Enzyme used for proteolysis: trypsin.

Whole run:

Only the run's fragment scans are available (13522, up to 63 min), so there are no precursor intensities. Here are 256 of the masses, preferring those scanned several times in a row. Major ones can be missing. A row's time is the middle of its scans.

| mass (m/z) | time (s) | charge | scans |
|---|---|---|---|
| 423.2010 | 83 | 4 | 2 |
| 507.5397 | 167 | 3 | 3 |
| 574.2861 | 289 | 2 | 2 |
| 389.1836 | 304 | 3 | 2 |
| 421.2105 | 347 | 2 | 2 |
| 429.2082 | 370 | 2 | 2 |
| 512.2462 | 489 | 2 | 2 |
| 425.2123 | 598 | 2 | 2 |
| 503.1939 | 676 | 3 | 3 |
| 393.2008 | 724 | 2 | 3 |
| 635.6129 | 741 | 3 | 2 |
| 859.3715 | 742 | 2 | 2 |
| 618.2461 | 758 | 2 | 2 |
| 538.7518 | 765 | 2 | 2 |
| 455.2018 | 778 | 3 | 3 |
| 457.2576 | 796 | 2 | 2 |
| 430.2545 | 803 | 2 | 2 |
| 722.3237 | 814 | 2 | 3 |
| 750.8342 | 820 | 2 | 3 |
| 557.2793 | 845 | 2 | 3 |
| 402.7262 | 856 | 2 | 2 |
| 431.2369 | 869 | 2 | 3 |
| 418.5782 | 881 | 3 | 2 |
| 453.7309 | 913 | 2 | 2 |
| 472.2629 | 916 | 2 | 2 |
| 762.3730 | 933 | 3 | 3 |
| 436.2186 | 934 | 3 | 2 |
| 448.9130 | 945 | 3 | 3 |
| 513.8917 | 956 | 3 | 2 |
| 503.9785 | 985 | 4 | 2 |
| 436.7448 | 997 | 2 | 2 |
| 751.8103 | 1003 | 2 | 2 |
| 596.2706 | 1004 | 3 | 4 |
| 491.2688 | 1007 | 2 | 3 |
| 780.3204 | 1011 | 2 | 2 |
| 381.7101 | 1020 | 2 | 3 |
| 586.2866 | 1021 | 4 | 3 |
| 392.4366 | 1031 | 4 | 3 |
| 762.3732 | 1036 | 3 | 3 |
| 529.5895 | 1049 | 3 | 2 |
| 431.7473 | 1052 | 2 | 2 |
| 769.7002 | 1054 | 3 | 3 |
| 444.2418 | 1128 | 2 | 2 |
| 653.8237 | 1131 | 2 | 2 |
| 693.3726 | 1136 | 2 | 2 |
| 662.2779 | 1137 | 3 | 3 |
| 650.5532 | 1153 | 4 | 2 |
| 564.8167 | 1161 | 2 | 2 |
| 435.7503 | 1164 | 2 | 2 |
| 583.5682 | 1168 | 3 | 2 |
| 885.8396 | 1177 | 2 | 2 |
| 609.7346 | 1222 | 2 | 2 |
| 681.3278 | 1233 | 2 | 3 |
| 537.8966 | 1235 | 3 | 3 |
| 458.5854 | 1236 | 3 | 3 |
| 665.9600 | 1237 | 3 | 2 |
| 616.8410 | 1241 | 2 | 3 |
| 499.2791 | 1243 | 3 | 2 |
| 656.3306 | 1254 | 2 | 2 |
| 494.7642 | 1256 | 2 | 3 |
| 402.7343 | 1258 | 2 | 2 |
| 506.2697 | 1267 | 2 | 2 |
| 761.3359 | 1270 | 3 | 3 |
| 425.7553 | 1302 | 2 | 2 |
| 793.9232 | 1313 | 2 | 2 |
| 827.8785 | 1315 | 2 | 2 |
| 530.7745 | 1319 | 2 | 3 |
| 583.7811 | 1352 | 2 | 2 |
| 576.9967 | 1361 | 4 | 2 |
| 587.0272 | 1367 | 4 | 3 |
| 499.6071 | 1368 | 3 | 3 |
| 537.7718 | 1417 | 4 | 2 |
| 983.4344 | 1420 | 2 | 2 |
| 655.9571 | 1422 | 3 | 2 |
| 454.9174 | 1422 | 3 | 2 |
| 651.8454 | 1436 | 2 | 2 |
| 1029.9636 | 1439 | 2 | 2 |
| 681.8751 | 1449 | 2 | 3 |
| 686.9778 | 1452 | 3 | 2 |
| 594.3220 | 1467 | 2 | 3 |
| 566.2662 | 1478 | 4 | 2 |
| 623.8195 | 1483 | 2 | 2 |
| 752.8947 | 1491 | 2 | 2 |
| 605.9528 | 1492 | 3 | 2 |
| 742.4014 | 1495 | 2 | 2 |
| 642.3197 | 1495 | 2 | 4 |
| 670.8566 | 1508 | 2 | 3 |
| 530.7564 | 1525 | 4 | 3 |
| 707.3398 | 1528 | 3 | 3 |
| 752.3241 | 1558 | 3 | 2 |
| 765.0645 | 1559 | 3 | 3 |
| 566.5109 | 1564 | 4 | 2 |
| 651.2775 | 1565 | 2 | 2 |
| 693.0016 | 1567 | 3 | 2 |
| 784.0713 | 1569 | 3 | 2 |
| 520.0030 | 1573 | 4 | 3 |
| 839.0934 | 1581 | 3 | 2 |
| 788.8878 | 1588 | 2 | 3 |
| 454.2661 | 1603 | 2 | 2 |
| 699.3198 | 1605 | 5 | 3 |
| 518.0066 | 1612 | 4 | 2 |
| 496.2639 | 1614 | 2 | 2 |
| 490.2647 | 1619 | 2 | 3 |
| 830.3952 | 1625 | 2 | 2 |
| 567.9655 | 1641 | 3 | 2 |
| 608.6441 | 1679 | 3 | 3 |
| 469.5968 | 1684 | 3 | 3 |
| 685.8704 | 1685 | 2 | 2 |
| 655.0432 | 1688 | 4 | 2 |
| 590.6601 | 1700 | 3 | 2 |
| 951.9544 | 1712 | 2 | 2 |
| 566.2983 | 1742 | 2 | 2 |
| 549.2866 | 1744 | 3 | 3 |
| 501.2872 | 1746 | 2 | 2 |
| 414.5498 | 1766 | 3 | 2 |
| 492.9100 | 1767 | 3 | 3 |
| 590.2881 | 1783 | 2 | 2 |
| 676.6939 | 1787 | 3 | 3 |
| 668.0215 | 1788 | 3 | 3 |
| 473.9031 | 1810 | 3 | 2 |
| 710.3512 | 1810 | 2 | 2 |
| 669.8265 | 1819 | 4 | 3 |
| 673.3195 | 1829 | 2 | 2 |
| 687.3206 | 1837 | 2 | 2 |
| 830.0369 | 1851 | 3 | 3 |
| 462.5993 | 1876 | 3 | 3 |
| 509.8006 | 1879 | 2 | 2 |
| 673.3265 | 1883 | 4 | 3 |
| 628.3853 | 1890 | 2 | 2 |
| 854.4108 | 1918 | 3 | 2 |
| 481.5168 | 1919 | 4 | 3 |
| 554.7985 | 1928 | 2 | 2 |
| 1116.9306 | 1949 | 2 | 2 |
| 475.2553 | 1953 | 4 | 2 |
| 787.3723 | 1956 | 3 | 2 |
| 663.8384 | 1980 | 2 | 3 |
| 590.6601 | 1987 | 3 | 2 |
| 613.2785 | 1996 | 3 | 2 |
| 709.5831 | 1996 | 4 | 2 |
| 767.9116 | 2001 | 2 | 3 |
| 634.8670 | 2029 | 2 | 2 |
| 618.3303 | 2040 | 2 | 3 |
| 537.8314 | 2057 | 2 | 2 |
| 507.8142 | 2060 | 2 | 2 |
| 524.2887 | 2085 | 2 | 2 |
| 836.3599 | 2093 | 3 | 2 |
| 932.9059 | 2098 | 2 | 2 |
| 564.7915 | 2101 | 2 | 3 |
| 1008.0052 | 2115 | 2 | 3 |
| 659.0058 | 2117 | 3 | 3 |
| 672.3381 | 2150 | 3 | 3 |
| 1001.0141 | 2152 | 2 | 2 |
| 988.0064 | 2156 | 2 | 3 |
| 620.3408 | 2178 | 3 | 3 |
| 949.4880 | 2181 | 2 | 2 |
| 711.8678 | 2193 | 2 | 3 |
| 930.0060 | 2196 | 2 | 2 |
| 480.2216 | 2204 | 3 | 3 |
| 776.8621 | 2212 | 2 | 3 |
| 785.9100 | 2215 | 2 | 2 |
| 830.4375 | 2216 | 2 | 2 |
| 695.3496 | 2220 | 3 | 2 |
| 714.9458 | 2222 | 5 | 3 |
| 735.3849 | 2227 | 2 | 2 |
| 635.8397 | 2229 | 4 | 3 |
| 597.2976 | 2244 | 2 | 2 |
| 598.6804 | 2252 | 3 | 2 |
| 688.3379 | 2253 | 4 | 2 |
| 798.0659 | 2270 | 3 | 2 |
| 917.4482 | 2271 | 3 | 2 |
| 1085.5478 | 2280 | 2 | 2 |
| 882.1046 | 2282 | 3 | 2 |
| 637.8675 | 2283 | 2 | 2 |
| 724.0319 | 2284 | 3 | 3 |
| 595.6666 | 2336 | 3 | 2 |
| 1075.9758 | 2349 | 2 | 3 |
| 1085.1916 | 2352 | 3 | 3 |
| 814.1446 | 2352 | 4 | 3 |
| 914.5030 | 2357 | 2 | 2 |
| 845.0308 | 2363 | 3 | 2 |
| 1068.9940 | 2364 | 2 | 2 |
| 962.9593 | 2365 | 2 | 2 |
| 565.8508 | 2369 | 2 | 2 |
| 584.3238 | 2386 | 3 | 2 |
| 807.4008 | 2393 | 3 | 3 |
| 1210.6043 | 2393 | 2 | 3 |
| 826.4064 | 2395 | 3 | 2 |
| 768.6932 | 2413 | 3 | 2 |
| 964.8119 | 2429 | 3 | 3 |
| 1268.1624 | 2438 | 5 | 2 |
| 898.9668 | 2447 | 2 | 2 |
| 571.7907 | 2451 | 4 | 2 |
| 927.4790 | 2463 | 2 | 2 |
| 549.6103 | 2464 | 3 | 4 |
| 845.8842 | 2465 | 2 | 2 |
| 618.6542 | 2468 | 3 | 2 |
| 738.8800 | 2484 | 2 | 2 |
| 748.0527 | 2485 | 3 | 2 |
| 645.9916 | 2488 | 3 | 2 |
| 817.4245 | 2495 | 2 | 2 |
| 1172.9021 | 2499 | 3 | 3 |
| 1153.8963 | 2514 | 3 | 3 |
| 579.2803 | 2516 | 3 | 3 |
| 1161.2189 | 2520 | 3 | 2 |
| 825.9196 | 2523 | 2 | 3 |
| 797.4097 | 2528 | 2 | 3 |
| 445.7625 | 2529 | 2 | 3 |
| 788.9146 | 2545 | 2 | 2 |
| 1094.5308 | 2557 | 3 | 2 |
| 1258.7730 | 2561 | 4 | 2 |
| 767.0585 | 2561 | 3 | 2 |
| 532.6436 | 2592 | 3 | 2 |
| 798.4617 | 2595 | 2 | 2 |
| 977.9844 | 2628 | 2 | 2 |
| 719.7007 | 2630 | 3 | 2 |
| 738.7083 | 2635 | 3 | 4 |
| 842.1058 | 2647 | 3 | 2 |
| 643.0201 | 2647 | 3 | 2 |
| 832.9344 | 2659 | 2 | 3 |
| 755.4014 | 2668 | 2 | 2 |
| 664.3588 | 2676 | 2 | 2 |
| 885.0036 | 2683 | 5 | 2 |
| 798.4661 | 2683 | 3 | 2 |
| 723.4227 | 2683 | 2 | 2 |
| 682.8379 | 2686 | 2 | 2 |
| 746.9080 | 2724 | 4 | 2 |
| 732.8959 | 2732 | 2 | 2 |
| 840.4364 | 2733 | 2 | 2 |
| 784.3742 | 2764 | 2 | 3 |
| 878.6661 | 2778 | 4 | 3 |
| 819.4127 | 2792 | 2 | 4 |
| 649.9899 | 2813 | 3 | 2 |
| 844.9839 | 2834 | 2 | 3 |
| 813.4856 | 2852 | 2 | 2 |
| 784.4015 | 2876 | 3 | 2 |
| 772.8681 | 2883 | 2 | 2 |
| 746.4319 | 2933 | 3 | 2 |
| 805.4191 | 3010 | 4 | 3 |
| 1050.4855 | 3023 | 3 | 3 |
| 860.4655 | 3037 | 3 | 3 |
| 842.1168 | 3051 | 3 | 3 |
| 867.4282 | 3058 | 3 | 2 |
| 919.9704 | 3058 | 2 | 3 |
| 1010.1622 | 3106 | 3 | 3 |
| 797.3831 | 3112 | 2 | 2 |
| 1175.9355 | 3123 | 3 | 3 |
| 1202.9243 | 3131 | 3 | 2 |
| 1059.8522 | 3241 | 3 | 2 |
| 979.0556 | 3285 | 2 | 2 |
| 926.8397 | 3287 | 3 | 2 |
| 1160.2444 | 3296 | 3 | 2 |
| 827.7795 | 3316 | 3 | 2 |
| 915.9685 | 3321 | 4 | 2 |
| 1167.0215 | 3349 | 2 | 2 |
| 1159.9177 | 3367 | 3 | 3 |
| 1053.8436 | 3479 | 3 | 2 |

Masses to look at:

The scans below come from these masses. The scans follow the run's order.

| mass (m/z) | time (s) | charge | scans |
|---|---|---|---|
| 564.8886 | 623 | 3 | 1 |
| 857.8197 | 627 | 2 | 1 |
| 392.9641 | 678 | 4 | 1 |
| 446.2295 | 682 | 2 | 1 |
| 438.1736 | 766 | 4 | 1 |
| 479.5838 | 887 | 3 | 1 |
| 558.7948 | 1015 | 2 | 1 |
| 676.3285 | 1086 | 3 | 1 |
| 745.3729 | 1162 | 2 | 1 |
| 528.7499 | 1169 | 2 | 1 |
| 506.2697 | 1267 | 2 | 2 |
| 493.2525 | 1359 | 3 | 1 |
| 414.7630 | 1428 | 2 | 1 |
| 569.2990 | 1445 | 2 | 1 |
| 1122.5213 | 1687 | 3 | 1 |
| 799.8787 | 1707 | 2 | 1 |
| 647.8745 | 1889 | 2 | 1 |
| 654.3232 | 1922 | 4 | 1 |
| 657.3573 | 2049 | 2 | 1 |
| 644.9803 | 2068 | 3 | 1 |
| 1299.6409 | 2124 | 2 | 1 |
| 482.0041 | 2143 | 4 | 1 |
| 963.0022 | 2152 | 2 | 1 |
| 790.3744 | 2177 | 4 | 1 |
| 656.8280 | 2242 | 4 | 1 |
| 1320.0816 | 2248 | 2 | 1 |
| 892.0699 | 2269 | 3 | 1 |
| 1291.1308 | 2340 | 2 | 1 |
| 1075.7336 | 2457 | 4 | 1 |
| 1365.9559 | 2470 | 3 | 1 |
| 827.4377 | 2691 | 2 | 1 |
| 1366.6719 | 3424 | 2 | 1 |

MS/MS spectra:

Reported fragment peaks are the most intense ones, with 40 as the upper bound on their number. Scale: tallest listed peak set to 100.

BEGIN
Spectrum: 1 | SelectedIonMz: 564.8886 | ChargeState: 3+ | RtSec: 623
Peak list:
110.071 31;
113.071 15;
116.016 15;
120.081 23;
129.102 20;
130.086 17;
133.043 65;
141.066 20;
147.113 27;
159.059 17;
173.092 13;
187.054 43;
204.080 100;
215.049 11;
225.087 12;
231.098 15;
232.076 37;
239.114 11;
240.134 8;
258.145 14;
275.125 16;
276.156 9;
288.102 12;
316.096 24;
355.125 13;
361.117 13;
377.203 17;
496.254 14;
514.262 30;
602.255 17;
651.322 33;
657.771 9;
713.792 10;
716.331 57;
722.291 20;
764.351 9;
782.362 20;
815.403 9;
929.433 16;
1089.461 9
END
Leading candidate: C(cam)AEENC(cam)FMHHTEK
Confidence: 0.99
Runners-up: nothing close
Assignments: imm H at 110.071, imm F at 120.081, y1-H2O at 129.102, y1-NH3 at 130.086, a1 at 133.043, y1 at 147.113, a2 at 204.080, int. TE at 231.098, b2 at 232.076, int. HT at 239.114, y2-H2O at 258.145, int. HH at 275.125, y2 at 276.156, b3 at 361.117, y3 at 377.203, y4-H2O at 496.254, y4 at 514.262, y9(2+) at 602.255, y5 at 651.322, y10-H2O(2+) at 657.771, y11-H2O(2+) at 722.291, y6-H2O at 764.351, y6 at 782.362, y7 at 929.433, y8 at 1089.461

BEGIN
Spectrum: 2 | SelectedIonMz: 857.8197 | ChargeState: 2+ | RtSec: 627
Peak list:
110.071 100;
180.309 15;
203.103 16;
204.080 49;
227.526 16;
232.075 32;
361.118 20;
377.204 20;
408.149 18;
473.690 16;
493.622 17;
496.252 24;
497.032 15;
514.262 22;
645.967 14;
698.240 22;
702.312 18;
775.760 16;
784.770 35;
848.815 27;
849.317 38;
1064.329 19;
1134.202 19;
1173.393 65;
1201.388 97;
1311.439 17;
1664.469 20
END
Against scan 1, this peptide measures about 21.98 Da heavier. Recurring here: that scan's b2, b3, y3 and y4.
Leading candidate: C(cam)AEENC(cam)FMHHTEK and a sodium ion in place of a proton (+21.982 Da), position not fixed by the fragments
Confidence: 0.90
Runners-up: nothing close
Assignments: imm H at 110.071, a2 at 204.080, b2 at 232.075, b3 at 361.118, y3 at 377.204, y4-H2O at 496.252, y4 at 514.262, b12-H2O(2+) at 775.760, b12(2+) at 784.770, precursor-H2O(2+) at 848.815, precursor-NH3(2+) at 849.317, b8 at 1064.329, a9 at 1173.393, b9 at 1201.388

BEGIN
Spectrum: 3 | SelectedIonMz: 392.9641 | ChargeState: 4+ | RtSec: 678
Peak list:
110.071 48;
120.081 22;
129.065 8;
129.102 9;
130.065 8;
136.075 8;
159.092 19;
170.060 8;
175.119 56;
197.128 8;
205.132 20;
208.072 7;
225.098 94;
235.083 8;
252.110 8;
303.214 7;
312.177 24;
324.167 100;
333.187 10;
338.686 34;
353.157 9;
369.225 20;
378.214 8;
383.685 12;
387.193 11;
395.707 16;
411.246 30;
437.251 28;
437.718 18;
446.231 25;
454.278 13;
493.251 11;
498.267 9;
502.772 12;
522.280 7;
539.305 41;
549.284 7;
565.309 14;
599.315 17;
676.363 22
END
Leading candidate: SHVLQLTNHQVHR
Confidence: 0.99
Runners-up: nothing close
Assignments: imm H at 110.071, y1 at 175.119, b2 at 225.098, int. NH at 252.110, y2 at 312.177, b3 at 324.167, y5(2+) at 338.686, int. TNH at 353.157, y6-NH3(2+) at 387.193, y6(2+) at 395.707, y3 at 411.246, b4 at 437.251, y7-NH3(2+) at 437.718, y7(2+) at 446.231, y8(2+) at 502.772, y4-NH3 at 522.280, y4 at 539.305, b5 at 565.309, y5 at 676.363

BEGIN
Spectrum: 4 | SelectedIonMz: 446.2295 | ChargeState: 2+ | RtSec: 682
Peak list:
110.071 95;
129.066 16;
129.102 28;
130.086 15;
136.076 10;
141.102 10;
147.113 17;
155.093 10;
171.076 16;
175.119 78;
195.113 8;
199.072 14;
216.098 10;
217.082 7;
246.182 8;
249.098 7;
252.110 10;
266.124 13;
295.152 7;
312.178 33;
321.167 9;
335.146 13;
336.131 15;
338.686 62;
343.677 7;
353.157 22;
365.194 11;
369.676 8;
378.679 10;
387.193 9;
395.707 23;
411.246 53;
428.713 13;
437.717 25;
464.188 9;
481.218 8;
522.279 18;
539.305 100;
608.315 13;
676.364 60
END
Relative to scan 3, the neutral mass is about 677.38 Da lighter. Recurring here: that scan's y1, y2, y3, y4, y5, y5(2+) and y6(2+).
Leading candidate: TNHQVHR
Confidence: 0.99
Runners-up: nothing close
Assignments: imm H at 110.071, y1 at 175.119, b2-NH3 at 199.072, b2 at 216.098, int. NH at 252.110, int. HQ at 266.124, y2-NH3 at 295.152, y2 at 312.178, b3-H2O at 335.146, b3-NH3 at 336.131, y5(2+) at 338.686, b3 at 353.157, int. HQV at 365.194, y6-NH3(2+) at 387.193, y6(2+) at 395.707, y3 at 411.246, precursor-NH3(2+) at 437.717, b4-NH3 at 464.188, b4 at 481.218, y4-NH3 at 522.279, y4 at 539.305, y5 at 676.364

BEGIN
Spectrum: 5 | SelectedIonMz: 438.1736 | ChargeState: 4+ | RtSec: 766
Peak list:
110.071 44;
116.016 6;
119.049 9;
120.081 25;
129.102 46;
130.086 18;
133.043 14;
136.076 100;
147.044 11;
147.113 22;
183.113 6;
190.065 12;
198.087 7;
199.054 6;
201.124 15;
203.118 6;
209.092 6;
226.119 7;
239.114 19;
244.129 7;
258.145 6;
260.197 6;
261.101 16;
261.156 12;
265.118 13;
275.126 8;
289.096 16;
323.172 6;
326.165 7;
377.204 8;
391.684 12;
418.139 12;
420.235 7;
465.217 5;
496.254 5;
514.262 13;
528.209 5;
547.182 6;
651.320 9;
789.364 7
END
Against scan 1, this peptide measures about 57.02 Da heavier. The peaks in common include scan 1's y1, y3, y4 and y5. Shifted by that mass: that scan's b2 to 289.096, b3 to 418.139.
Leading candidate: (cam)-C(cam)AEENC(cam)FMHHTEK
Confidence: 0.75
Runners-up: nothing close
Assignments: imm H at 110.071, imm F at 120.081, y1-H2O at 129.102, y1-NH3 at 130.086, imm C(cam) at 133.043, y1 at 147.113, a1 at 190.065, int. HT at 239.114, y2-H2O at 258.145, a2 at 261.101, int. HH at 275.126, b2 at 289.096, y5(2+) at 326.165, y3 at 377.204, y6(2+) at 391.684, b3 at 418.139, y7(2+) at 465.217, y4-H2O at 496.254, y4 at 514.262, b4 at 547.182, y5 at 651.320

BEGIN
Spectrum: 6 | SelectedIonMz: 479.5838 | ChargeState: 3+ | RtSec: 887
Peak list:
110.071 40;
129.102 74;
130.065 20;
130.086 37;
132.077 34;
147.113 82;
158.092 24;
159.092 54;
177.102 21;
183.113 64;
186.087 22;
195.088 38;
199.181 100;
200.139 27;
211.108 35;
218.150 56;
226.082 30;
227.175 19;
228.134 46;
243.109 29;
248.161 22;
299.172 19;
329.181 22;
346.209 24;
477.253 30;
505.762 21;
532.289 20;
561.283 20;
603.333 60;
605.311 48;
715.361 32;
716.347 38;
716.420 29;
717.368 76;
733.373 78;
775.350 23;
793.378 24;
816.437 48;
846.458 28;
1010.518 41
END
Leading candidate: EKFWIAANSWGK
Confidence: 0.70
Runners-up: KAKEEAEEVSSTK via the M+1 peak (prob. 0.10)
The evidence is split between these peptides.
Assignments, assuming the first: y1-H2O at 129.102, y1-NH3 at 130.086, y1 at 147.113, imm W at 159.092, y4 at 477.253, y7-H2O at 715.361, y7-NH3 at 716.347, y7 at 733.373, b7 at 846.458

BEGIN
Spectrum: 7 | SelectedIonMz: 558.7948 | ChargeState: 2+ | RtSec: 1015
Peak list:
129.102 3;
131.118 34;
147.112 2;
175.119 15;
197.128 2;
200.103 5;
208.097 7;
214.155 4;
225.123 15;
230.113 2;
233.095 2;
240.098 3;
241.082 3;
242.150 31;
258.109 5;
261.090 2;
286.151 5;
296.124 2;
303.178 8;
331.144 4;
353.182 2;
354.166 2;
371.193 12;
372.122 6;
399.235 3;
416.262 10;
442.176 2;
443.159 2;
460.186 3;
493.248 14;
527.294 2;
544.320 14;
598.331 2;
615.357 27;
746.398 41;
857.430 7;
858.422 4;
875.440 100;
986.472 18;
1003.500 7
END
Leading candidate: LQEMAQIQR
Confidence: 0.99
Runners-up: nothing close
Assignments: y1 at 175.119, int. AQ at 200.103, a2 at 214.155, b2-NH3 at 225.123, int. QE-CO at 230.113, int. EM-CO at 233.095, int. QE-H2O at 240.098, b2 at 242.150, int. QE at 258.109, int. EM at 261.090, y2-NH3 at 286.151, y2 at 303.178, int. MAQ at 331.144, b3-H2O at 353.182, b3-NH3 at 354.166, b3 at 371.193, y3-NH3 at 399.235, y3 at 416.262, int. QEMA at 460.186, y8-H2O(2+) at 493.248, y4-NH3 at 527.294, y4 at 544.320, y5-NH3 at 598.331, y5 at 615.357, y6 at 746.398, y7-H2O at 857.430, y7-NH3 at 858.422, y7 at 875.440, y8-NH3 at 986.472, y8 at 1003.500

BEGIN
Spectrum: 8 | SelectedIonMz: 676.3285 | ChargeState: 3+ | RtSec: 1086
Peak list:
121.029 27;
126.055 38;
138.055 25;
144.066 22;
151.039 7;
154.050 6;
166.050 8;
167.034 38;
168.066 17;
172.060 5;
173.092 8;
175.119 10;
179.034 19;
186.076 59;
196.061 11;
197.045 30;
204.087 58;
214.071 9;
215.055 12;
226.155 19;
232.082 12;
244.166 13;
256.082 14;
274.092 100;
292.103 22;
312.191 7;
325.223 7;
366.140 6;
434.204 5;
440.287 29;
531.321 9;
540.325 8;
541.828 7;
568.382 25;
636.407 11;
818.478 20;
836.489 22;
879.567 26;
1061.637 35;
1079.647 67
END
Leading candidate: no reliable match

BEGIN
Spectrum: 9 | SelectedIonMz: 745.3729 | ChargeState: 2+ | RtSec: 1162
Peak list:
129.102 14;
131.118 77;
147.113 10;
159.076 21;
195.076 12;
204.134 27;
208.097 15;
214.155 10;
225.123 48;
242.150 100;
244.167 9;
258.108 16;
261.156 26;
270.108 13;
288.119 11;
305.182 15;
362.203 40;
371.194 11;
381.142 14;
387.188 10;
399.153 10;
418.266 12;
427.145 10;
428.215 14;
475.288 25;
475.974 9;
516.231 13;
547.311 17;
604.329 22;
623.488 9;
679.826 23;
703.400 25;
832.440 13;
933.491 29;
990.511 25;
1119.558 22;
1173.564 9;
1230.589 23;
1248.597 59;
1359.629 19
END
Leading candidate: IQEEGTEVE(cam)LTGK
Confidence: 0.65
Runners-up: nothing close
Assignments: y1-H2O at 129.102, y1 at 147.113, int. GT at 159.076, y2 at 204.134, a2 at 214.155, b2-NH3 at 225.123, b2 at 242.150, int. QE at 258.108, int. EGT-H2O at 270.108, int. EGT at 288.119, y3 at 305.182, b3 at 371.194, int. GTEV at 387.188, y4 at 418.266, int. TEVE(cam) at 516.231, y5 at 604.329, y12-H2O(2+) at 679.826, y6 at 703.400, y7 at 832.440, y8 at 933.491, y9 at 990.511, y10 at 1119.558, y11-H2O at 1230.589, y11 at 1248.597, y12-NH3 at 1359.629

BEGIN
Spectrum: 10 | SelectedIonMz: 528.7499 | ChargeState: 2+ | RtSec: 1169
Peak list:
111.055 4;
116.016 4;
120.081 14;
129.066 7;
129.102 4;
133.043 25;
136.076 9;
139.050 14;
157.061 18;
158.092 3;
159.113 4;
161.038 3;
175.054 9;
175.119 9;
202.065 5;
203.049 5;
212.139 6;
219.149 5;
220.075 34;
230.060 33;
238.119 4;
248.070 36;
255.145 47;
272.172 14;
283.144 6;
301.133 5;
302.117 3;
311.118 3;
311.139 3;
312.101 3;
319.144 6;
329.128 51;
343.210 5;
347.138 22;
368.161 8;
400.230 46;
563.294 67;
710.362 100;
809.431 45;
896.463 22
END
Leading candidate: C(cam)SVFYGAPR
Confidence: 0.99
Runners-up: nothing close
Assignments: imm F at 120.081, int. GA at 129.066, a1 at 133.043, imm Y at 136.076, y1-NH3 at 158.092, y1 at 175.119, a2 at 220.075, b2-H2O at 230.060, b2 at 248.070, y2-NH3 at 255.145, y2 at 272.172, int. FY-CO at 283.144, int. FY at 311.139, a3 at 319.144, b3-H2O at 329.128, y3 at 343.210, b3 at 347.138, int. FYG at 368.161, y4 at 400.230, y5 at 563.294, y6 at 710.362, y7 at 809.431, y8 at 896.463

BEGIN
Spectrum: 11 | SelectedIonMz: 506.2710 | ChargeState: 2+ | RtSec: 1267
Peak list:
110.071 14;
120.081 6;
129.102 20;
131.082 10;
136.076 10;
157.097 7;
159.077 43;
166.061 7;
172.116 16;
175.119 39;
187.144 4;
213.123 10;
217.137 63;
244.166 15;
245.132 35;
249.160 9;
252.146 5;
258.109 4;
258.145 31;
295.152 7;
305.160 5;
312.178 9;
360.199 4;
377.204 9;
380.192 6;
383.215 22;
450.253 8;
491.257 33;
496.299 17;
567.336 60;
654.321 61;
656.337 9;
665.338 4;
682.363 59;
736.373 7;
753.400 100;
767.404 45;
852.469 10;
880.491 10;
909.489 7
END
Leading candidate: MLIYGATSR
Confidence: 0.90
Runners-up: nothing close
Assignments: imm Y at 136.076, y1 at 175.119, a2 at 217.137, b2 at 245.132, y5 at 491.257, y6 at 654.321, y7 at 767.404, y8 at 880.491

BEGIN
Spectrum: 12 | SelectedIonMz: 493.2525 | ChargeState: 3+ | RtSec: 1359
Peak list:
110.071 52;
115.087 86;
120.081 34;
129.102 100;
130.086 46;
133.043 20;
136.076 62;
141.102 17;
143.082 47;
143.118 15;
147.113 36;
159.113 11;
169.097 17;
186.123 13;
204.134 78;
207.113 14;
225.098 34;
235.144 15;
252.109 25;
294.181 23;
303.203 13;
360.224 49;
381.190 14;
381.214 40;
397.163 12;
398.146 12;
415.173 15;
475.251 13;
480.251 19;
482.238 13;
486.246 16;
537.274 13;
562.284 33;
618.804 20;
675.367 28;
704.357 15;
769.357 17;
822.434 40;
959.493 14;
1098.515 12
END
Leading candidate: AAVYNHFISD(cam)GVK
Confidence: 0.60
Runners-up: nothing close
Assignments: imm H at 110.071, a2 at 115.087, imm F at 120.081, y1-H2O at 129.102, y1-NH3 at 130.086, imm Y at 136.076, b2 at 143.082, y1 at 147.113, int. NH at 252.109, y3 at 303.203, int. YNH at 415.173, y4 at 475.251, y8(2+) at 480.251, y9(2+) at 537.274, y5 at 562.284, y10(2+) at 618.804, y6 at 675.367, y7 at 822.434, y8 at 959.493

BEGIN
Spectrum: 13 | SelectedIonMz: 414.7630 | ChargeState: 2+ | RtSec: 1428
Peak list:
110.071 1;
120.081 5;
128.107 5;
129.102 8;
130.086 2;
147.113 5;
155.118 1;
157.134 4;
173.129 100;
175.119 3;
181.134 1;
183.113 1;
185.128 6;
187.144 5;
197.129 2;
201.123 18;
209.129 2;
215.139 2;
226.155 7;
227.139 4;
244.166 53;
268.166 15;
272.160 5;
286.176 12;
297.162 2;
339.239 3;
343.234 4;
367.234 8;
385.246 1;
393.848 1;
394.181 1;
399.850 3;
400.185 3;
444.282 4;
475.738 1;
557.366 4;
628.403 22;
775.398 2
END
Leading candidate: SIALTVPK
Confidence: 0.99
Runners-up: nothing close
Assignments: y1-H2O at 129.102, y1-NH3 at 130.086, y1 at 147.113, int. IA-CO at 157.134, a2 at 173.129, b2-H2O at 183.113, int. IA at 185.128, int. LT-CO at 187.144, int. VP at 197.129, b2 at 201.123, int. LT at 215.139, y2-H2O at 226.155, y2-NH3 at 227.139, y2 at 244.166, int. ALT-H2O at 268.166, b3 at 272.160, int. ALT at 286.176, y3 at 343.234, b4-H2O at 367.234, b4 at 385.246, y4 at 444.282, y5 at 557.366, y6 at 628.403

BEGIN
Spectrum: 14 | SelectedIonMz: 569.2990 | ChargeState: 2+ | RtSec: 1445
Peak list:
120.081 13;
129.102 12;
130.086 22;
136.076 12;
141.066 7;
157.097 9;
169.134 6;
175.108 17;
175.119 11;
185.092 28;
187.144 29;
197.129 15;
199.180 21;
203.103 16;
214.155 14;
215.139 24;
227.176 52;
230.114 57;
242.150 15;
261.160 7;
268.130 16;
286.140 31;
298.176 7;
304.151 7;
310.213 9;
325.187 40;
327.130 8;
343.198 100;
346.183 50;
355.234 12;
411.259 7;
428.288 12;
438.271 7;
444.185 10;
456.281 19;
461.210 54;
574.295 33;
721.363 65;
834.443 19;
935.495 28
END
Leading candidate: TTTIFLN(deam)GNR
Confidence: 0.98
Runners-up: nothing close
Assignments: imm F at 120.081, a2 at 175.108, y1 at 175.119, b2-H2O at 185.092, int. TI-CO at 187.144, int. TI-H2O at 197.129, b2 at 203.103, int. TI at 215.139, int. IF at 261.160, b3-H2O at 286.140, b3 at 304.151, y3 at 346.183, y4-NH3 at 444.185, y4 at 461.210, y5 at 574.295, y6 at 721.363, y7 at 834.443, y8 at 935.495

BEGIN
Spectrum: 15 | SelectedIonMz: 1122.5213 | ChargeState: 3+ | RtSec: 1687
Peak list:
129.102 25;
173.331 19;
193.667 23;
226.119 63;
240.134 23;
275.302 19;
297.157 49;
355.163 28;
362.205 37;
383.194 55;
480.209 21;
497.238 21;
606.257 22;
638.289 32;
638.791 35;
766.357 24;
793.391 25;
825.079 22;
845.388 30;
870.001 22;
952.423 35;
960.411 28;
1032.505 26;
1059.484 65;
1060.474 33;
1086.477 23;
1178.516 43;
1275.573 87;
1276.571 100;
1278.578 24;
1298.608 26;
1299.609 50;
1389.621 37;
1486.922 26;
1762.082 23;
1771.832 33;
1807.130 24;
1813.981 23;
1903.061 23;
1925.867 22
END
Leading candidate: KC(cam)SETPEQVPAAPQAPGVENPPEADC(cam)MIGTGK
Confidence: 0.90
Runners-up: nothing close
Assignments: y1-H2O at 129.102, int. APG at 226.119, int. PAA at 240.134, int. APQ at 297.157, int. PEQ at 355.163, y4 at 362.205, int. PGVE at 383.194, int. PGVEN at 497.238, b5 at 606.257, y12(2+) at 638.289, y12(2+) M+1 at 638.791, y7 at 766.357, y9 at 952.423, b8 at 960.411, b9 at 1059.484, y11 at 1178.516, y12 at 1275.573, y12 M+1 at 1276.571, b12 at 1298.608, y13 at 1389.621

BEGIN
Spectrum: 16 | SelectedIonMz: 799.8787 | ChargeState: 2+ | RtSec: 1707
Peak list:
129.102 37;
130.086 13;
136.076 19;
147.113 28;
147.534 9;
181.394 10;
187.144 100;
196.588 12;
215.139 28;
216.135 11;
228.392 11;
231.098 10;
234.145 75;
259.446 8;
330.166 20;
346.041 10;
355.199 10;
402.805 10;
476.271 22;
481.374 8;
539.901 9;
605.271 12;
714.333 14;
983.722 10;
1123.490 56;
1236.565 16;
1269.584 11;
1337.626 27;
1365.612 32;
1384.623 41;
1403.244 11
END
Leading candidate: TLDANQEITDLESK + a sodium ion in place of a proton (+21.982 Da) (site open)
Confidence: 0.90
Runners-up: nothing close
Assignments: y1-H2O at 129.102, y1-NH3 at 130.086, y1 at 147.113, a2 at 187.144, b2 at 215.139, y2-H2O at 216.135, y2 at 234.145, b3 at 330.166, y4 at 476.271, y6 at 714.333, b10 at 1123.490, b11 at 1236.565, y11 at 1269.584, a12 at 1337.626, b12 at 1365.612, y12 at 1384.623

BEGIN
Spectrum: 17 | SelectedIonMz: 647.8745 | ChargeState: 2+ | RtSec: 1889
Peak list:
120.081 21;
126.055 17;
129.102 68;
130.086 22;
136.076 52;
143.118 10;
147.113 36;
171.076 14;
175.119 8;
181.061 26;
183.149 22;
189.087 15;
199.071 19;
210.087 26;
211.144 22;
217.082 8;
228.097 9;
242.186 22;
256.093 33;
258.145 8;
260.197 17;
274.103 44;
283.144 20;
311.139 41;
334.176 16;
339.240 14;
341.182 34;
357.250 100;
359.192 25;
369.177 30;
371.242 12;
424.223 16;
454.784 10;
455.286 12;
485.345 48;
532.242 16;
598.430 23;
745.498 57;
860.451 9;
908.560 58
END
Leading candidate: Q(deam)SGLYFIKPLK
Confidence: 0.98
Runners-up: nothing close
Assignments: imm F at 120.081, y1-H2O at 129.102, y1-NH3 at 130.086, imm Y at 136.076, y1 at 147.113, int. PL-CO at 183.149, a2 at 189.087, b2-H2O at 199.071, int. PL at 211.144, b2 at 217.082, y2-H2O at 242.186, b3-H2O at 256.093, int. SGL at 258.145, y2 at 260.197, b3 at 274.103, int. YF-CO at 283.144, int. YF at 311.139, int. GLY at 334.176, y3-H2O at 339.240, y3 at 357.250, b4-H2O at 369.177, int. LYF at 424.223, y7(2+) at 454.784, y4 at 485.345, b5-H2O at 532.242, y5 at 598.430, y6 at 745.498, y7 at 908.560

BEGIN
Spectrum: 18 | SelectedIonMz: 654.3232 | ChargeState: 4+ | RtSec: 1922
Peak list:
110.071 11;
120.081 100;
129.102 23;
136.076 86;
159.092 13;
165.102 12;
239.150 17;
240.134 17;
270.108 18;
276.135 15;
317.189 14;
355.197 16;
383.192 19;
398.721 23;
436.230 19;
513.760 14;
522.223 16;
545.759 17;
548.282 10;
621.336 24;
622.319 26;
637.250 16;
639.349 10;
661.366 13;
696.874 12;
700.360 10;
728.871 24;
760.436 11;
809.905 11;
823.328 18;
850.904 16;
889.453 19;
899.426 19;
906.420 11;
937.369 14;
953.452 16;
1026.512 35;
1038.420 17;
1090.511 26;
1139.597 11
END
Leading candidate: QKPDGIFQEDGPVIHQEM(ox)IGGFR
Confidence: 0.90
Runners-up: nothing close
Assignments: imm H at 110.071, b2-H2O(2+) at 120.081, b2-H2O at 239.150, b2-NH3 at 240.134, int. PDG at 270.108, int. FQ at 276.135, int. PDGI at 383.192, y4 at 436.230, y9-CH4SO(2+) at 513.760, y9(2+) at 545.759, b6-H2O at 621.336, b6-NH3 at 622.319, b6 at 639.349, y13-CH4SO(2+) at 696.874, y12(2+) at 700.360, y13(2+) at 728.871, y15(2+) at 850.904, y8-CH4SO at 889.453, y16-NH3(2+) at 906.420, y8 at 953.452, y9-CH4SO at 1026.512, y9 at 1090.511, y10-CH4SO at 1139.597

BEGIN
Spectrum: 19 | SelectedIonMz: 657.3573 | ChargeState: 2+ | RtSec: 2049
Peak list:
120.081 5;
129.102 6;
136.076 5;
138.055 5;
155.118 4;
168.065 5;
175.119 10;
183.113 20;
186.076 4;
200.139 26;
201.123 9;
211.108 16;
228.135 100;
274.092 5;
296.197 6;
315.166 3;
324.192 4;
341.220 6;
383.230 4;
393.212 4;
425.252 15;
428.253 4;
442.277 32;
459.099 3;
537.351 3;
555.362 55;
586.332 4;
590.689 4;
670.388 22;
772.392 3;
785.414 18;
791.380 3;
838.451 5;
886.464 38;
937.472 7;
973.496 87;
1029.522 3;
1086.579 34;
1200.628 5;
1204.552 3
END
Leading candidate: LNISTDDLPGLR
Confidence: 0.99
Runners-up: nothing close
Assignments: y1 at 175.119, int. IS-H2O at 183.113, a2 at 200.139, int. IS at 201.123, b2-NH3 at 211.108, b2 at 228.135, int. NIS at 315.166, b3-NH3 at 324.192, b3 at 341.220, y7(2+) at 393.212, y4-NH3 at 425.252, b4 at 428.253, y4 at 442.277, y5 at 555.362, y6 at 670.388, y7 at 785.414, y8 at 886.464, y9 at 973.496, y10 at 1086.579, y11 at 1200.628

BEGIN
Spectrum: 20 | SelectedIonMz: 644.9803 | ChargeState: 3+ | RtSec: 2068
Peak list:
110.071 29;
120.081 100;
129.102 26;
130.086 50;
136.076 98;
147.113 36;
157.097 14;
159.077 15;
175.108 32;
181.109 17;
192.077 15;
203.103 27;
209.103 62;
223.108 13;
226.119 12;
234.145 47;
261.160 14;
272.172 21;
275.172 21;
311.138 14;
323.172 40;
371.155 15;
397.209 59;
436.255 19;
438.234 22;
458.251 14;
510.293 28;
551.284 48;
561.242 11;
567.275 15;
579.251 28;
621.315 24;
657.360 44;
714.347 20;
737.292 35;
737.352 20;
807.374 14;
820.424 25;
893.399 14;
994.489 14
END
Leading candidate: TTPPQLDADSSYFLYSK
Confidence: 0.99
Runners-up: nothing close
Assignments: imm F at 120.081, y1-H2O at 129.102, y1-NH3 at 130.086, imm Y at 136.076, y1 at 147.113, a2 at 175.108, b2 at 203.103, int. PQ at 226.119, y2 at 234.145, int. FL at 261.160, int. YF at 311.138, int. PPQ at 323.172, b4 at 397.209, int. PPQL at 436.255, y4 at 510.293, int. PPQLD at 551.284, y5 at 657.360, y6 at 820.424, y8 at 994.489

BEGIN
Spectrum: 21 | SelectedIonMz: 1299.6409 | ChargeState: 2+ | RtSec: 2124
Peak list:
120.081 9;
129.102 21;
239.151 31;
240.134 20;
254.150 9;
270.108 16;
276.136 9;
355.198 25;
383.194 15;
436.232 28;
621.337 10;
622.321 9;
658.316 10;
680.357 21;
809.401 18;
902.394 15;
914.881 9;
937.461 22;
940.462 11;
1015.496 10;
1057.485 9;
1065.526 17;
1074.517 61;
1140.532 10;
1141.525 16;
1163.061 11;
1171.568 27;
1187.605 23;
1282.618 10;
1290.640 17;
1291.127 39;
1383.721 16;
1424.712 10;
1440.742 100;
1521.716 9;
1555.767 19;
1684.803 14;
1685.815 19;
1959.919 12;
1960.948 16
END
Against scan 18, the neutral mass is about 16.00 Da lighter. Recurring here: that scan's y4. Shifted by that mass: scan 18's y8 to 937.461, y9 to 1074.517.
Leading candidate: QKPDGIFQEDGPVIHQEMIGGFR
Confidence: 0.99
Runners-up: nothing close
Assignments: imm F at 120.081, b2-H2O at 239.151, b2-NH3 at 240.134, int. GPV at 254.150, int. PDG at 270.108, int. FQ at 276.136, int. PDGI at 383.194, y4 at 436.232, b6-H2O at 621.337, b6-NH3 at 622.321, int. PDGIFQ at 658.316, y6 at 680.357, y7 at 809.401, y8 at 937.461, y9-NH3 at 1057.485, y19(2+) at 1065.526, y9 at 1074.517, b10-H2O at 1140.532, b10-NH3 at 1141.525, y21-NH3(2+) at 1163.061, y21(2+) at 1171.568, y10 at 1187.605, precursor-H2O(2+) at 1290.640, precursor-NH3(2+) at 1291.127, y12 at 1383.721, y13 at 1440.742, y14 at 1555.767, y15 at 1684.803, y15 M+1 at 1685.815

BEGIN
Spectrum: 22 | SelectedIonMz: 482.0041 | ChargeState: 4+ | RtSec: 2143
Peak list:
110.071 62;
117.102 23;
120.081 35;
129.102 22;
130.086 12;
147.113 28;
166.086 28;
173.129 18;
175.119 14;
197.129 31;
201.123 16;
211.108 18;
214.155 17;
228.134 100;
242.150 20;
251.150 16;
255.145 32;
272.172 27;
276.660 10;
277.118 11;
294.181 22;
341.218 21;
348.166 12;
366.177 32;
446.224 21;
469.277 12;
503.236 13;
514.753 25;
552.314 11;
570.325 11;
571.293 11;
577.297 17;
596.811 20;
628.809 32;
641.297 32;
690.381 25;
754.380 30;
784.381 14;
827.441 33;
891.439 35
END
Leading candidate: VQIQTVDIHHLAEM(ox)FK
Confidence: 0.99
Runners-up: nothing close
Assignments: imm H at 110.071, imm F at 120.081, y1-H2O at 129.102, y1-NH3 at 130.086, y1 at 147.113, int. TV-CO at 173.129, int. TV at 201.123, b2-NH3 at 211.108, int. QI-CO at 214.155, b2 at 228.134, int. QI at 242.150, int. IH at 251.150, y4-NH3(2+) at 277.118, y2 at 294.181, b3 at 341.218, int. DIH at 366.177, y7(2+) at 446.224, b4 at 469.277, int. DIHH at 503.236, y8(2+) at 514.753, b5-H2O at 552.314, b5 at 570.325, y9(2+) at 571.293, y5-CH4SO at 577.297, y10-CH4SO(2+) at 596.811, y10(2+) at 628.809, y5 at 641.297, y6-CH4SO at 690.381, y6 at 754.380, y13-NH3(2+) at 784.381, y7-CH4SO at 827.441, y7 at 891.439

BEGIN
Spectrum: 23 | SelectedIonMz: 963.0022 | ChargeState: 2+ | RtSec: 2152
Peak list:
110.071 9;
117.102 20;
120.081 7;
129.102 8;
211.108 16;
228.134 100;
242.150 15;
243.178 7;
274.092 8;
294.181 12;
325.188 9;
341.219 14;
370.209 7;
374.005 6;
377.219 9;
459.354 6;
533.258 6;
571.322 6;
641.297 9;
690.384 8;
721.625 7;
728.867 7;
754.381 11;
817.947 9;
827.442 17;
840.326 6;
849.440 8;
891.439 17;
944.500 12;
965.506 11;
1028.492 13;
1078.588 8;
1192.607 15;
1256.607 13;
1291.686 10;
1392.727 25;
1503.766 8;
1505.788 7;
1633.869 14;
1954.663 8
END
Same neutral mass as scan 22, in a different charge state and at about the same time. Recurring here: that scan's b2, b3, y2, y5, y6 and y7.
Leading candidate: VQIQTVDIHHLAEM(ox)FK
Confidence: 0.99
Runners-up: nothing close
Assignments: imm H at 110.071, imm F at 120.081, y1-H2O at 129.102, b2-NH3 at 211.108, b2 at 228.134, int. QI at 242.150, y2 at 294.181, b3 at 341.219, int. QIQ at 370.209, y3-CH4SO at 377.219, y5 at 641.297, y6-CH4SO at 690.384, y12(2+) at 728.867, y6 at 754.381, y7-CH4SO at 827.442, y14(2+) at 849.440, y7 at 891.439, y8 at 1028.492, y10-CH4SO at 1192.607, y10 at 1256.607, y11-CH4SO at 1291.686, y12-CH4SO at 1392.727, y14-CH4SO at 1633.869

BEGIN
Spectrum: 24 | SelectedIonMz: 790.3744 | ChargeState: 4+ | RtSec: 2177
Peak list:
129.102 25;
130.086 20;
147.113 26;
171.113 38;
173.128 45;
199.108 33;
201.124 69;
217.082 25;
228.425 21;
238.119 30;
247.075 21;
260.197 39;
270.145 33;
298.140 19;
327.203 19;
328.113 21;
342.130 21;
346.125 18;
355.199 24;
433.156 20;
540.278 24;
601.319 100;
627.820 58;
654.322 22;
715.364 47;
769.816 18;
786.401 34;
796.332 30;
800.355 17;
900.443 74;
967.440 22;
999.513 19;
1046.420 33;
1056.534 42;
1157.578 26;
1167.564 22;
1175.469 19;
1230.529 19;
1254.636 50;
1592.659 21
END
Leading candidate: LSSEESSSGSSHAVMDISLPTGVNANPEDLK
Confidence: 0.90
Runners-up: nothing close
Assignments: y1-H2O at 129.102, y1-NH3 at 130.086, y1 at 147.113, int. AV at 171.113, a2 at 173.128, int. PT at 199.108, b2 at 201.124, int. SE at 217.082, int. MD at 247.075, y2 at 260.197, b3-H2O at 270.145, int. SEE-H2O at 328.113, int. PED at 342.130, int. SEE at 346.125, int. PTGV at 355.199, int. SSEE at 433.156, int. PTGVNA at 540.278, y5 at 601.319, y12(2+) at 627.820, y6 at 715.364, y7 at 786.401, b16(2+) at 796.332, y8 at 900.443, y9 at 999.513, y10 at 1056.534, y11 at 1157.578, y12 at 1254.636

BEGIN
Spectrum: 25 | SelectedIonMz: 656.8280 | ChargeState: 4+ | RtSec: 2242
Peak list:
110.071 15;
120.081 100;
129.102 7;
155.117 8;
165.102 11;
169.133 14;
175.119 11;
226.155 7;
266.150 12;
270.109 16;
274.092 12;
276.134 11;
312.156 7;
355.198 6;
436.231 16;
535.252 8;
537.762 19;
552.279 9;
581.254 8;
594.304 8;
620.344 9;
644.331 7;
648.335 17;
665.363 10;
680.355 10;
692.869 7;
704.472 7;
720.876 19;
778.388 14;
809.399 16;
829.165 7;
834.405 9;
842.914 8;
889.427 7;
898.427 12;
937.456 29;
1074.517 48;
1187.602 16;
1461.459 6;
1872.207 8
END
Against scan 21, the neutral mass is about 26.02 Da heavier. The peaks in common include scan 21's y4, y6, y7, y8, y9 and y10.
Leading candidate: (+26)-QKPDGIFQEDGPVIHQEMIGGFR
Confidence: 0.70
Runners-up: nothing close
Assignments: imm H at 110.071, imm F at 120.081, y1 at 175.119, int. KP at 226.155, b2-NH3 at 266.150, int. PDG at 270.109, int. FQ at 276.134, y4 at 436.231, b5-NH3 at 535.252, y9(2+) at 537.762, b5 at 552.279, y10(2+) at 594.304, b6-NH3 at 648.335, b6 at 665.363, y6 at 680.355, y13(2+) at 720.876, y14(2+) at 778.388, y7 at 809.399, y15-NH3(2+) at 834.405, y15(2+) at 842.914, y16-NH3(2+) at 898.427, y8 at 937.456, y9 at 1074.517, y10 at 1187.602

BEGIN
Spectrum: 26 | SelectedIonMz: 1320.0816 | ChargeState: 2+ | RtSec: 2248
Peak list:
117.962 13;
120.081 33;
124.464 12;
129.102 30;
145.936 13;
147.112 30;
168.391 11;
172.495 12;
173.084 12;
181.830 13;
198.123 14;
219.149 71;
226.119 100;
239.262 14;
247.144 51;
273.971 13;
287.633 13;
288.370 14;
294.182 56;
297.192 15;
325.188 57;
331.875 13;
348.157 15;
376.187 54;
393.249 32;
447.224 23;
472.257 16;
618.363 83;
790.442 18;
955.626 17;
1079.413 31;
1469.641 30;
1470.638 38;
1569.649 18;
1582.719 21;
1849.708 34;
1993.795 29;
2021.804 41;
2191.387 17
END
Leading candidate: VFEAMNSYDLGC(cam)GPGGGDTAPQVFK with a sodium ion in place of a proton (+21.982 Da) (unlocalised)
Confidence: 0.40
Runners-up: nothing close
Assignments: imm F at 120.081, y1-H2O at 129.102, y1 at 147.112, int. PQ-CO at 198.123, a2 at 219.149, int. PQ at 226.119, b2 at 247.144, y2 at 294.182, int. PQV at 325.188, int. FEA at 348.157, b3 at 376.187, y3 at 393.249, b4 at 447.224, int. PQVF at 472.257, y5 at 618.363, y7 at 790.442, y15 at 1469.641, y15 M+1 at 1470.638, y16 at 1582.719, b18 at 1849.708, a20 at 1993.795, b20 at 2021.804

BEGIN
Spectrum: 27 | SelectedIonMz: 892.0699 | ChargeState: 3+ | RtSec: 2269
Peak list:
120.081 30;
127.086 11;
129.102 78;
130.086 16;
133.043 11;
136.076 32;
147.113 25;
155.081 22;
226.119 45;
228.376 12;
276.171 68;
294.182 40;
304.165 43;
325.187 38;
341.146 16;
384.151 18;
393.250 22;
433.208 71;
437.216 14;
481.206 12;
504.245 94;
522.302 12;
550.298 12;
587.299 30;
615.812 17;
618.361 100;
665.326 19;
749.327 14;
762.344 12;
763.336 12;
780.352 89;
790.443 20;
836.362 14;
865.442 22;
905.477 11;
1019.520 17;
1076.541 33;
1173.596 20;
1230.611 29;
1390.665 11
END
Leading candidate: (cam)-VFEAMNSYDLGC(cam)GPGGGDTAPQVFK
Confidence: 0.75
Runners-up: nothing close
Assignments: imm F at 120.081, int. GP-CO at 127.086, a1 at 129.102, y1-NH3 at 130.086, imm C(cam) at 133.043, imm Y at 136.076, y1 at 147.113, int. GP at 155.081, int. PQ at 226.119, a2 at 276.171, y2 at 294.182, b2 at 304.165, int. PQV at 325.187, int. PGGGD at 384.151, y3 at 393.250, b3 at 433.208, b4 at 504.245, y12(2+) at 587.299, y13(2+) at 615.812, y5 at 618.361, b6 at 749.327, y7 at 790.443, b7 at 836.362, y8 at 905.477, y10 at 1019.520, y11 at 1076.541, y12 at 1173.596, y13 at 1230.611, y14 at 1390.665

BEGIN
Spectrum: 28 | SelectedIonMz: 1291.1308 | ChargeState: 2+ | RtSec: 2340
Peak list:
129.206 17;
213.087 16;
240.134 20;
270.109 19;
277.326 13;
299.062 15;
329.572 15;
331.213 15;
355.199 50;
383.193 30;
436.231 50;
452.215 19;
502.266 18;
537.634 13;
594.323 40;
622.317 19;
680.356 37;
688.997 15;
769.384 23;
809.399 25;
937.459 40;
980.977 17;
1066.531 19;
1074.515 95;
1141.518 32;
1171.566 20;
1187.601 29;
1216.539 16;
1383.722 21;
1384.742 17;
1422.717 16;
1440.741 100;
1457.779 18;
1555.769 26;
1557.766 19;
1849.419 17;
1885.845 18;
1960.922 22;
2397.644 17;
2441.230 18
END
Relative to scan 21, the neutral mass is about 17.02 Da lighter. The peaks in common include scan 21's y7, y8, y9, y10, y12, y13, y14 and y21(2+).
Leading candidate: (pyro)-QKPDGIFQEDGPVIHQEMIGGFR
Confidence: 0.99
Runners-up: nothing close
Assignments: int. PD at 213.087, b2 at 240.134, int. PDG at 270.109, int. PDGI at 383.193, y4 at 436.231, b4 at 452.215, a6 at 594.323, b6 at 622.317, y6 at 680.356, b7 at 769.384, y7 at 809.399, y8 at 937.459, y9 at 1074.515, b10 at 1141.518, y21(2+) at 1171.566, y10 at 1187.601, y12 at 1383.722, y13 at 1440.741, y14 at 1555.769

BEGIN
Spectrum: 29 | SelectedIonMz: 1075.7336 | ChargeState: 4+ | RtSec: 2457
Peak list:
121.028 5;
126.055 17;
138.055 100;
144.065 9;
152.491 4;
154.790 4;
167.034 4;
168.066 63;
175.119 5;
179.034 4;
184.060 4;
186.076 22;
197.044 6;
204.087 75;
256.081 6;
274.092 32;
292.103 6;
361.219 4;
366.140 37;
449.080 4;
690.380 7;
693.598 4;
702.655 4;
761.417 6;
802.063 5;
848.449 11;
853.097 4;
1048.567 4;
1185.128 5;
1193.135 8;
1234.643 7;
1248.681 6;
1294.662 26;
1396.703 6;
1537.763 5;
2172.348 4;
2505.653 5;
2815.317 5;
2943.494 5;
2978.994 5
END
Leading candidate: GC(cam)LLLSHLN(HexNAc4Hex5NeuAc1)ETVTVSASLESVR via the M+1 peak
Confidence: 0.90
Runners-up: nothing close
Assignments: oxonium HexNAc fragment at 138.055, oxonium HexNAc fragment at 144.065, oxonium HexNAc-2H2O at 168.066, y1 at 175.119, oxonium HexNAc-H2O at 186.076, oxonium HexNAc at 204.087, oxonium NeuAc-H2O at 274.092, oxonium NeuAc at 292.103, y3 at 361.219, oxonium HexHexNAc at 366.140, y6 at 690.380, y7 at 761.417, y8 at 848.449, y10 at 1048.567, Y0(2+) at 1193.135, y12 at 1248.681, Y1(2+) at 1294.662

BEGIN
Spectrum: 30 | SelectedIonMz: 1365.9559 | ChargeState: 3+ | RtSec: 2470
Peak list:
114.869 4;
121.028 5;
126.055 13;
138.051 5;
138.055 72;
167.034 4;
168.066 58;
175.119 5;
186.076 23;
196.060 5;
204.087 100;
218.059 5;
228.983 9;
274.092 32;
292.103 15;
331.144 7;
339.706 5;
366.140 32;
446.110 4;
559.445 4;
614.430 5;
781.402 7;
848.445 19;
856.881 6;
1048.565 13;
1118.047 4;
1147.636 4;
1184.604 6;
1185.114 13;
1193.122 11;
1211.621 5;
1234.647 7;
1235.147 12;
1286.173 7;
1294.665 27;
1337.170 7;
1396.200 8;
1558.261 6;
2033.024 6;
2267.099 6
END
Leading candidate: GC(cam)LLLSHLN(HexNAc3Hex5NeuAc1)ETVTVSASLESVR
Confidence: 0.90
Runners-up: nothing close
Assignments: oxonium HexNAc fragment at 138.055, oxonium HexNAc-2H2O at 168.066, y1 at 175.119, oxonium HexNAc-H2O at 186.076, oxonium HexNAc at 204.087, b2 at 218.059, oxonium NeuAc-H2O at 274.092, oxonium NeuAc at 292.103, b3 at 331.144, oxonium HexHexNAc at 366.140, b7 at 781.402, y8 at 848.445, y10 at 1048.565, y11 at 1147.636, Y0(2+) at 1193.122, Y1(2+) at 1294.665, Y2(2+) at 1396.200, Y4(2+) at 1558.261

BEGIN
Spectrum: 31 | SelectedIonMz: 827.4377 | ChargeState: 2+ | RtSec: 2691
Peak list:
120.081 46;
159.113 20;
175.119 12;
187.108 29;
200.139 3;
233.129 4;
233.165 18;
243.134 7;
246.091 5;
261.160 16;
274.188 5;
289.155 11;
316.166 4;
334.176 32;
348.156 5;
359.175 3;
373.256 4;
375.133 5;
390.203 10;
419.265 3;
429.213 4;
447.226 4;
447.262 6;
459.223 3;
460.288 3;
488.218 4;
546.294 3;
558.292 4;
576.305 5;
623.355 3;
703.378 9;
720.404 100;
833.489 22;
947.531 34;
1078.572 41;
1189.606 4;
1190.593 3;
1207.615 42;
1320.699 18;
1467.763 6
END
Leading candidate: SVFLEMNIPYSVVR
Confidence: 0.99
Runners-up: nothing close
Assignments: imm F at 120.081, a2 at 159.113, y1 at 175.119, b2 at 187.108, int. FL-CO at 233.165, int. LE at 243.134, int. MN at 246.091, int. FL at 261.160, y2 at 274.188, b3-H2O at 316.166, b3 at 334.176, int. PYS at 348.156, int. MNI at 359.175, y3 at 373.256, int. EMN at 375.133, int. FLE at 390.203, a4 at 419.265, int. PYSV at 447.226, b4 at 447.262, y4 at 460.288, int. LEMN at 488.218, int. PYSVV at 546.294, b5-H2O at 558.292, b5 at 576.305, y5 at 623.355, y6-NH3 at 703.378, y6 at 720.404, y7 at 833.489, y8 at 947.531, y9 at 1078.572, y10-H2O at 1189.606, y10-NH3 at 1190.593, y10 at 1207.615, y11 at 1320.699, y12 at 1467.763

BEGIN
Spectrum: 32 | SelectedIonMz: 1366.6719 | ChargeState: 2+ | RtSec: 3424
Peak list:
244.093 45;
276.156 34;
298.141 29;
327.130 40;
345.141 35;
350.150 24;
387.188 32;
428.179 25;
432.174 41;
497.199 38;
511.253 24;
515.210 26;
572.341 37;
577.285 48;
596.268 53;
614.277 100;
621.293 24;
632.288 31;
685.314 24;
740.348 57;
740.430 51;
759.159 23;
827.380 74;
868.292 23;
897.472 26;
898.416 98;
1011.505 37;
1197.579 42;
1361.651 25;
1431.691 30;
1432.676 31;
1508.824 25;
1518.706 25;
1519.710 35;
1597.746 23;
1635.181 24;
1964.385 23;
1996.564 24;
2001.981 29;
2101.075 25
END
Leading candidate: STQDTVVALDALSAYWIASYTAEEK
Confidence: 0.99
Runners-up: nothing close
Assignments: int. QD at 244.093, y2 at 276.156, int. TQD-H2O at 327.130, int. TQD at 345.141, int. YW at 350.150, y3-H2O at 387.188, b4 at 432.174, b5-H2O at 515.210, y5 at 577.285, b6-H2O at 614.277, b6 at 632.288, y6 at 740.348, y7 at 827.380, b9-H2O at 897.472, y8 at 898.416, y9 at 1011.505, y10 at 1197.579, y12 at 1431.691, y13 at 1518.706, y13 M+1 at 1519.710, y18 at 2001.981, y19 at 2101.075

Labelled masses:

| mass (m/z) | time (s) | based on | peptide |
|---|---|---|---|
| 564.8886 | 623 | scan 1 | C(cam)AEENC(cam)FMHHTEK |
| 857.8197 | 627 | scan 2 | C(cam)AEENC(cam)FMHHTEK with a sodium ion in place of a proton (+21.982 Da) (unlocalised) |
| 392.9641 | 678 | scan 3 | SHVLQLTNHQVHR |
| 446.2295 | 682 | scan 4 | TNHQVHR |
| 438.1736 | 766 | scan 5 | (cam)-C(cam)AEENC(cam)FMHHTEK (uncertain) |
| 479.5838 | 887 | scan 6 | EKFWIAANSWGK (uncertain) |
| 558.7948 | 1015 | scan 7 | LQEMAQIQR |
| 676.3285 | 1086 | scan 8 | unlabelled |
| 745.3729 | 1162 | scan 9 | IQEEGTEVE(cam)LTGK (uncertain) |
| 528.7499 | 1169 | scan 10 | C(cam)SVFYGAPR |
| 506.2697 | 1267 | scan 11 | MLIYGATSR |
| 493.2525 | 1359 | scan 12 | AAVYNHFISD(cam)GVK (uncertain) |
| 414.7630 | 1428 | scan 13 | SIALTVPK |
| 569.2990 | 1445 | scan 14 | TTTIFLN(deam)GNR |
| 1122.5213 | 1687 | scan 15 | KC(cam)SETPEQVPAAPQAPGVENPPEADC(cam)MIGTGK |
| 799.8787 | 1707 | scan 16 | TLDANQEITDLESK with a sodium ion in place of a proton (+21.982 Da) (unlocalised) |
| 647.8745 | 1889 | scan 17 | Q(deam)SGLYFIKPLK |
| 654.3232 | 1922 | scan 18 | QKPDGIFQEDGPVIHQEM(ox)IGGFR |
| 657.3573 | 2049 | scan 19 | LNISTDDLPGLR |
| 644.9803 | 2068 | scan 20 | TTPPQLDADSSYFLYSK |
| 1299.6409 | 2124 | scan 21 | QKPDGIFQEDGPVIHQEMIGGFR |
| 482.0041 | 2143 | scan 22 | VQIQTVDIHHLAEM(ox)FK |
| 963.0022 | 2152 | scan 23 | VQIQTVDIHHLAEM(ox)FK |
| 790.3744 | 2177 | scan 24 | LSSEESSSGSSHAVMDISLPTGVNANPEDLK |
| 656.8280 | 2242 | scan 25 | (+26)-QKPDGIFQEDGPVIHQEMIGGFR (uncertain) |
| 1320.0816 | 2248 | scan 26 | VFEAMNSYDLGC(cam)GPGGGDTAPQVFK and a sodium ion in place of a proton (+21.982 Da), position not fixed by the fragments (only a guess) |
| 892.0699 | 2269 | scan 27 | (cam)-VFEAMNSYDLGC(cam)GPGGGDTAPQVFK (uncertain) |
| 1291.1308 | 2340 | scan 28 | (pyro)-QKPDGIFQEDGPVIHQEMIGGFR |
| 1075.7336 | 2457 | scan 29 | GC(cam)LLLSHLN(HexNAc4Hex5NeuAc1)ETVTVSASLESVR via the M+1 peak |
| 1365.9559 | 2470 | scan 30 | GC(cam)LLLSHLN(HexNAc3Hex5NeuAc1)ETVTVSASLESVR |
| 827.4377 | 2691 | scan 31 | SVFLEMNIPYSVVR |
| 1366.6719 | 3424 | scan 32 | STQDTVVALDALSAYWIASYTAEEK |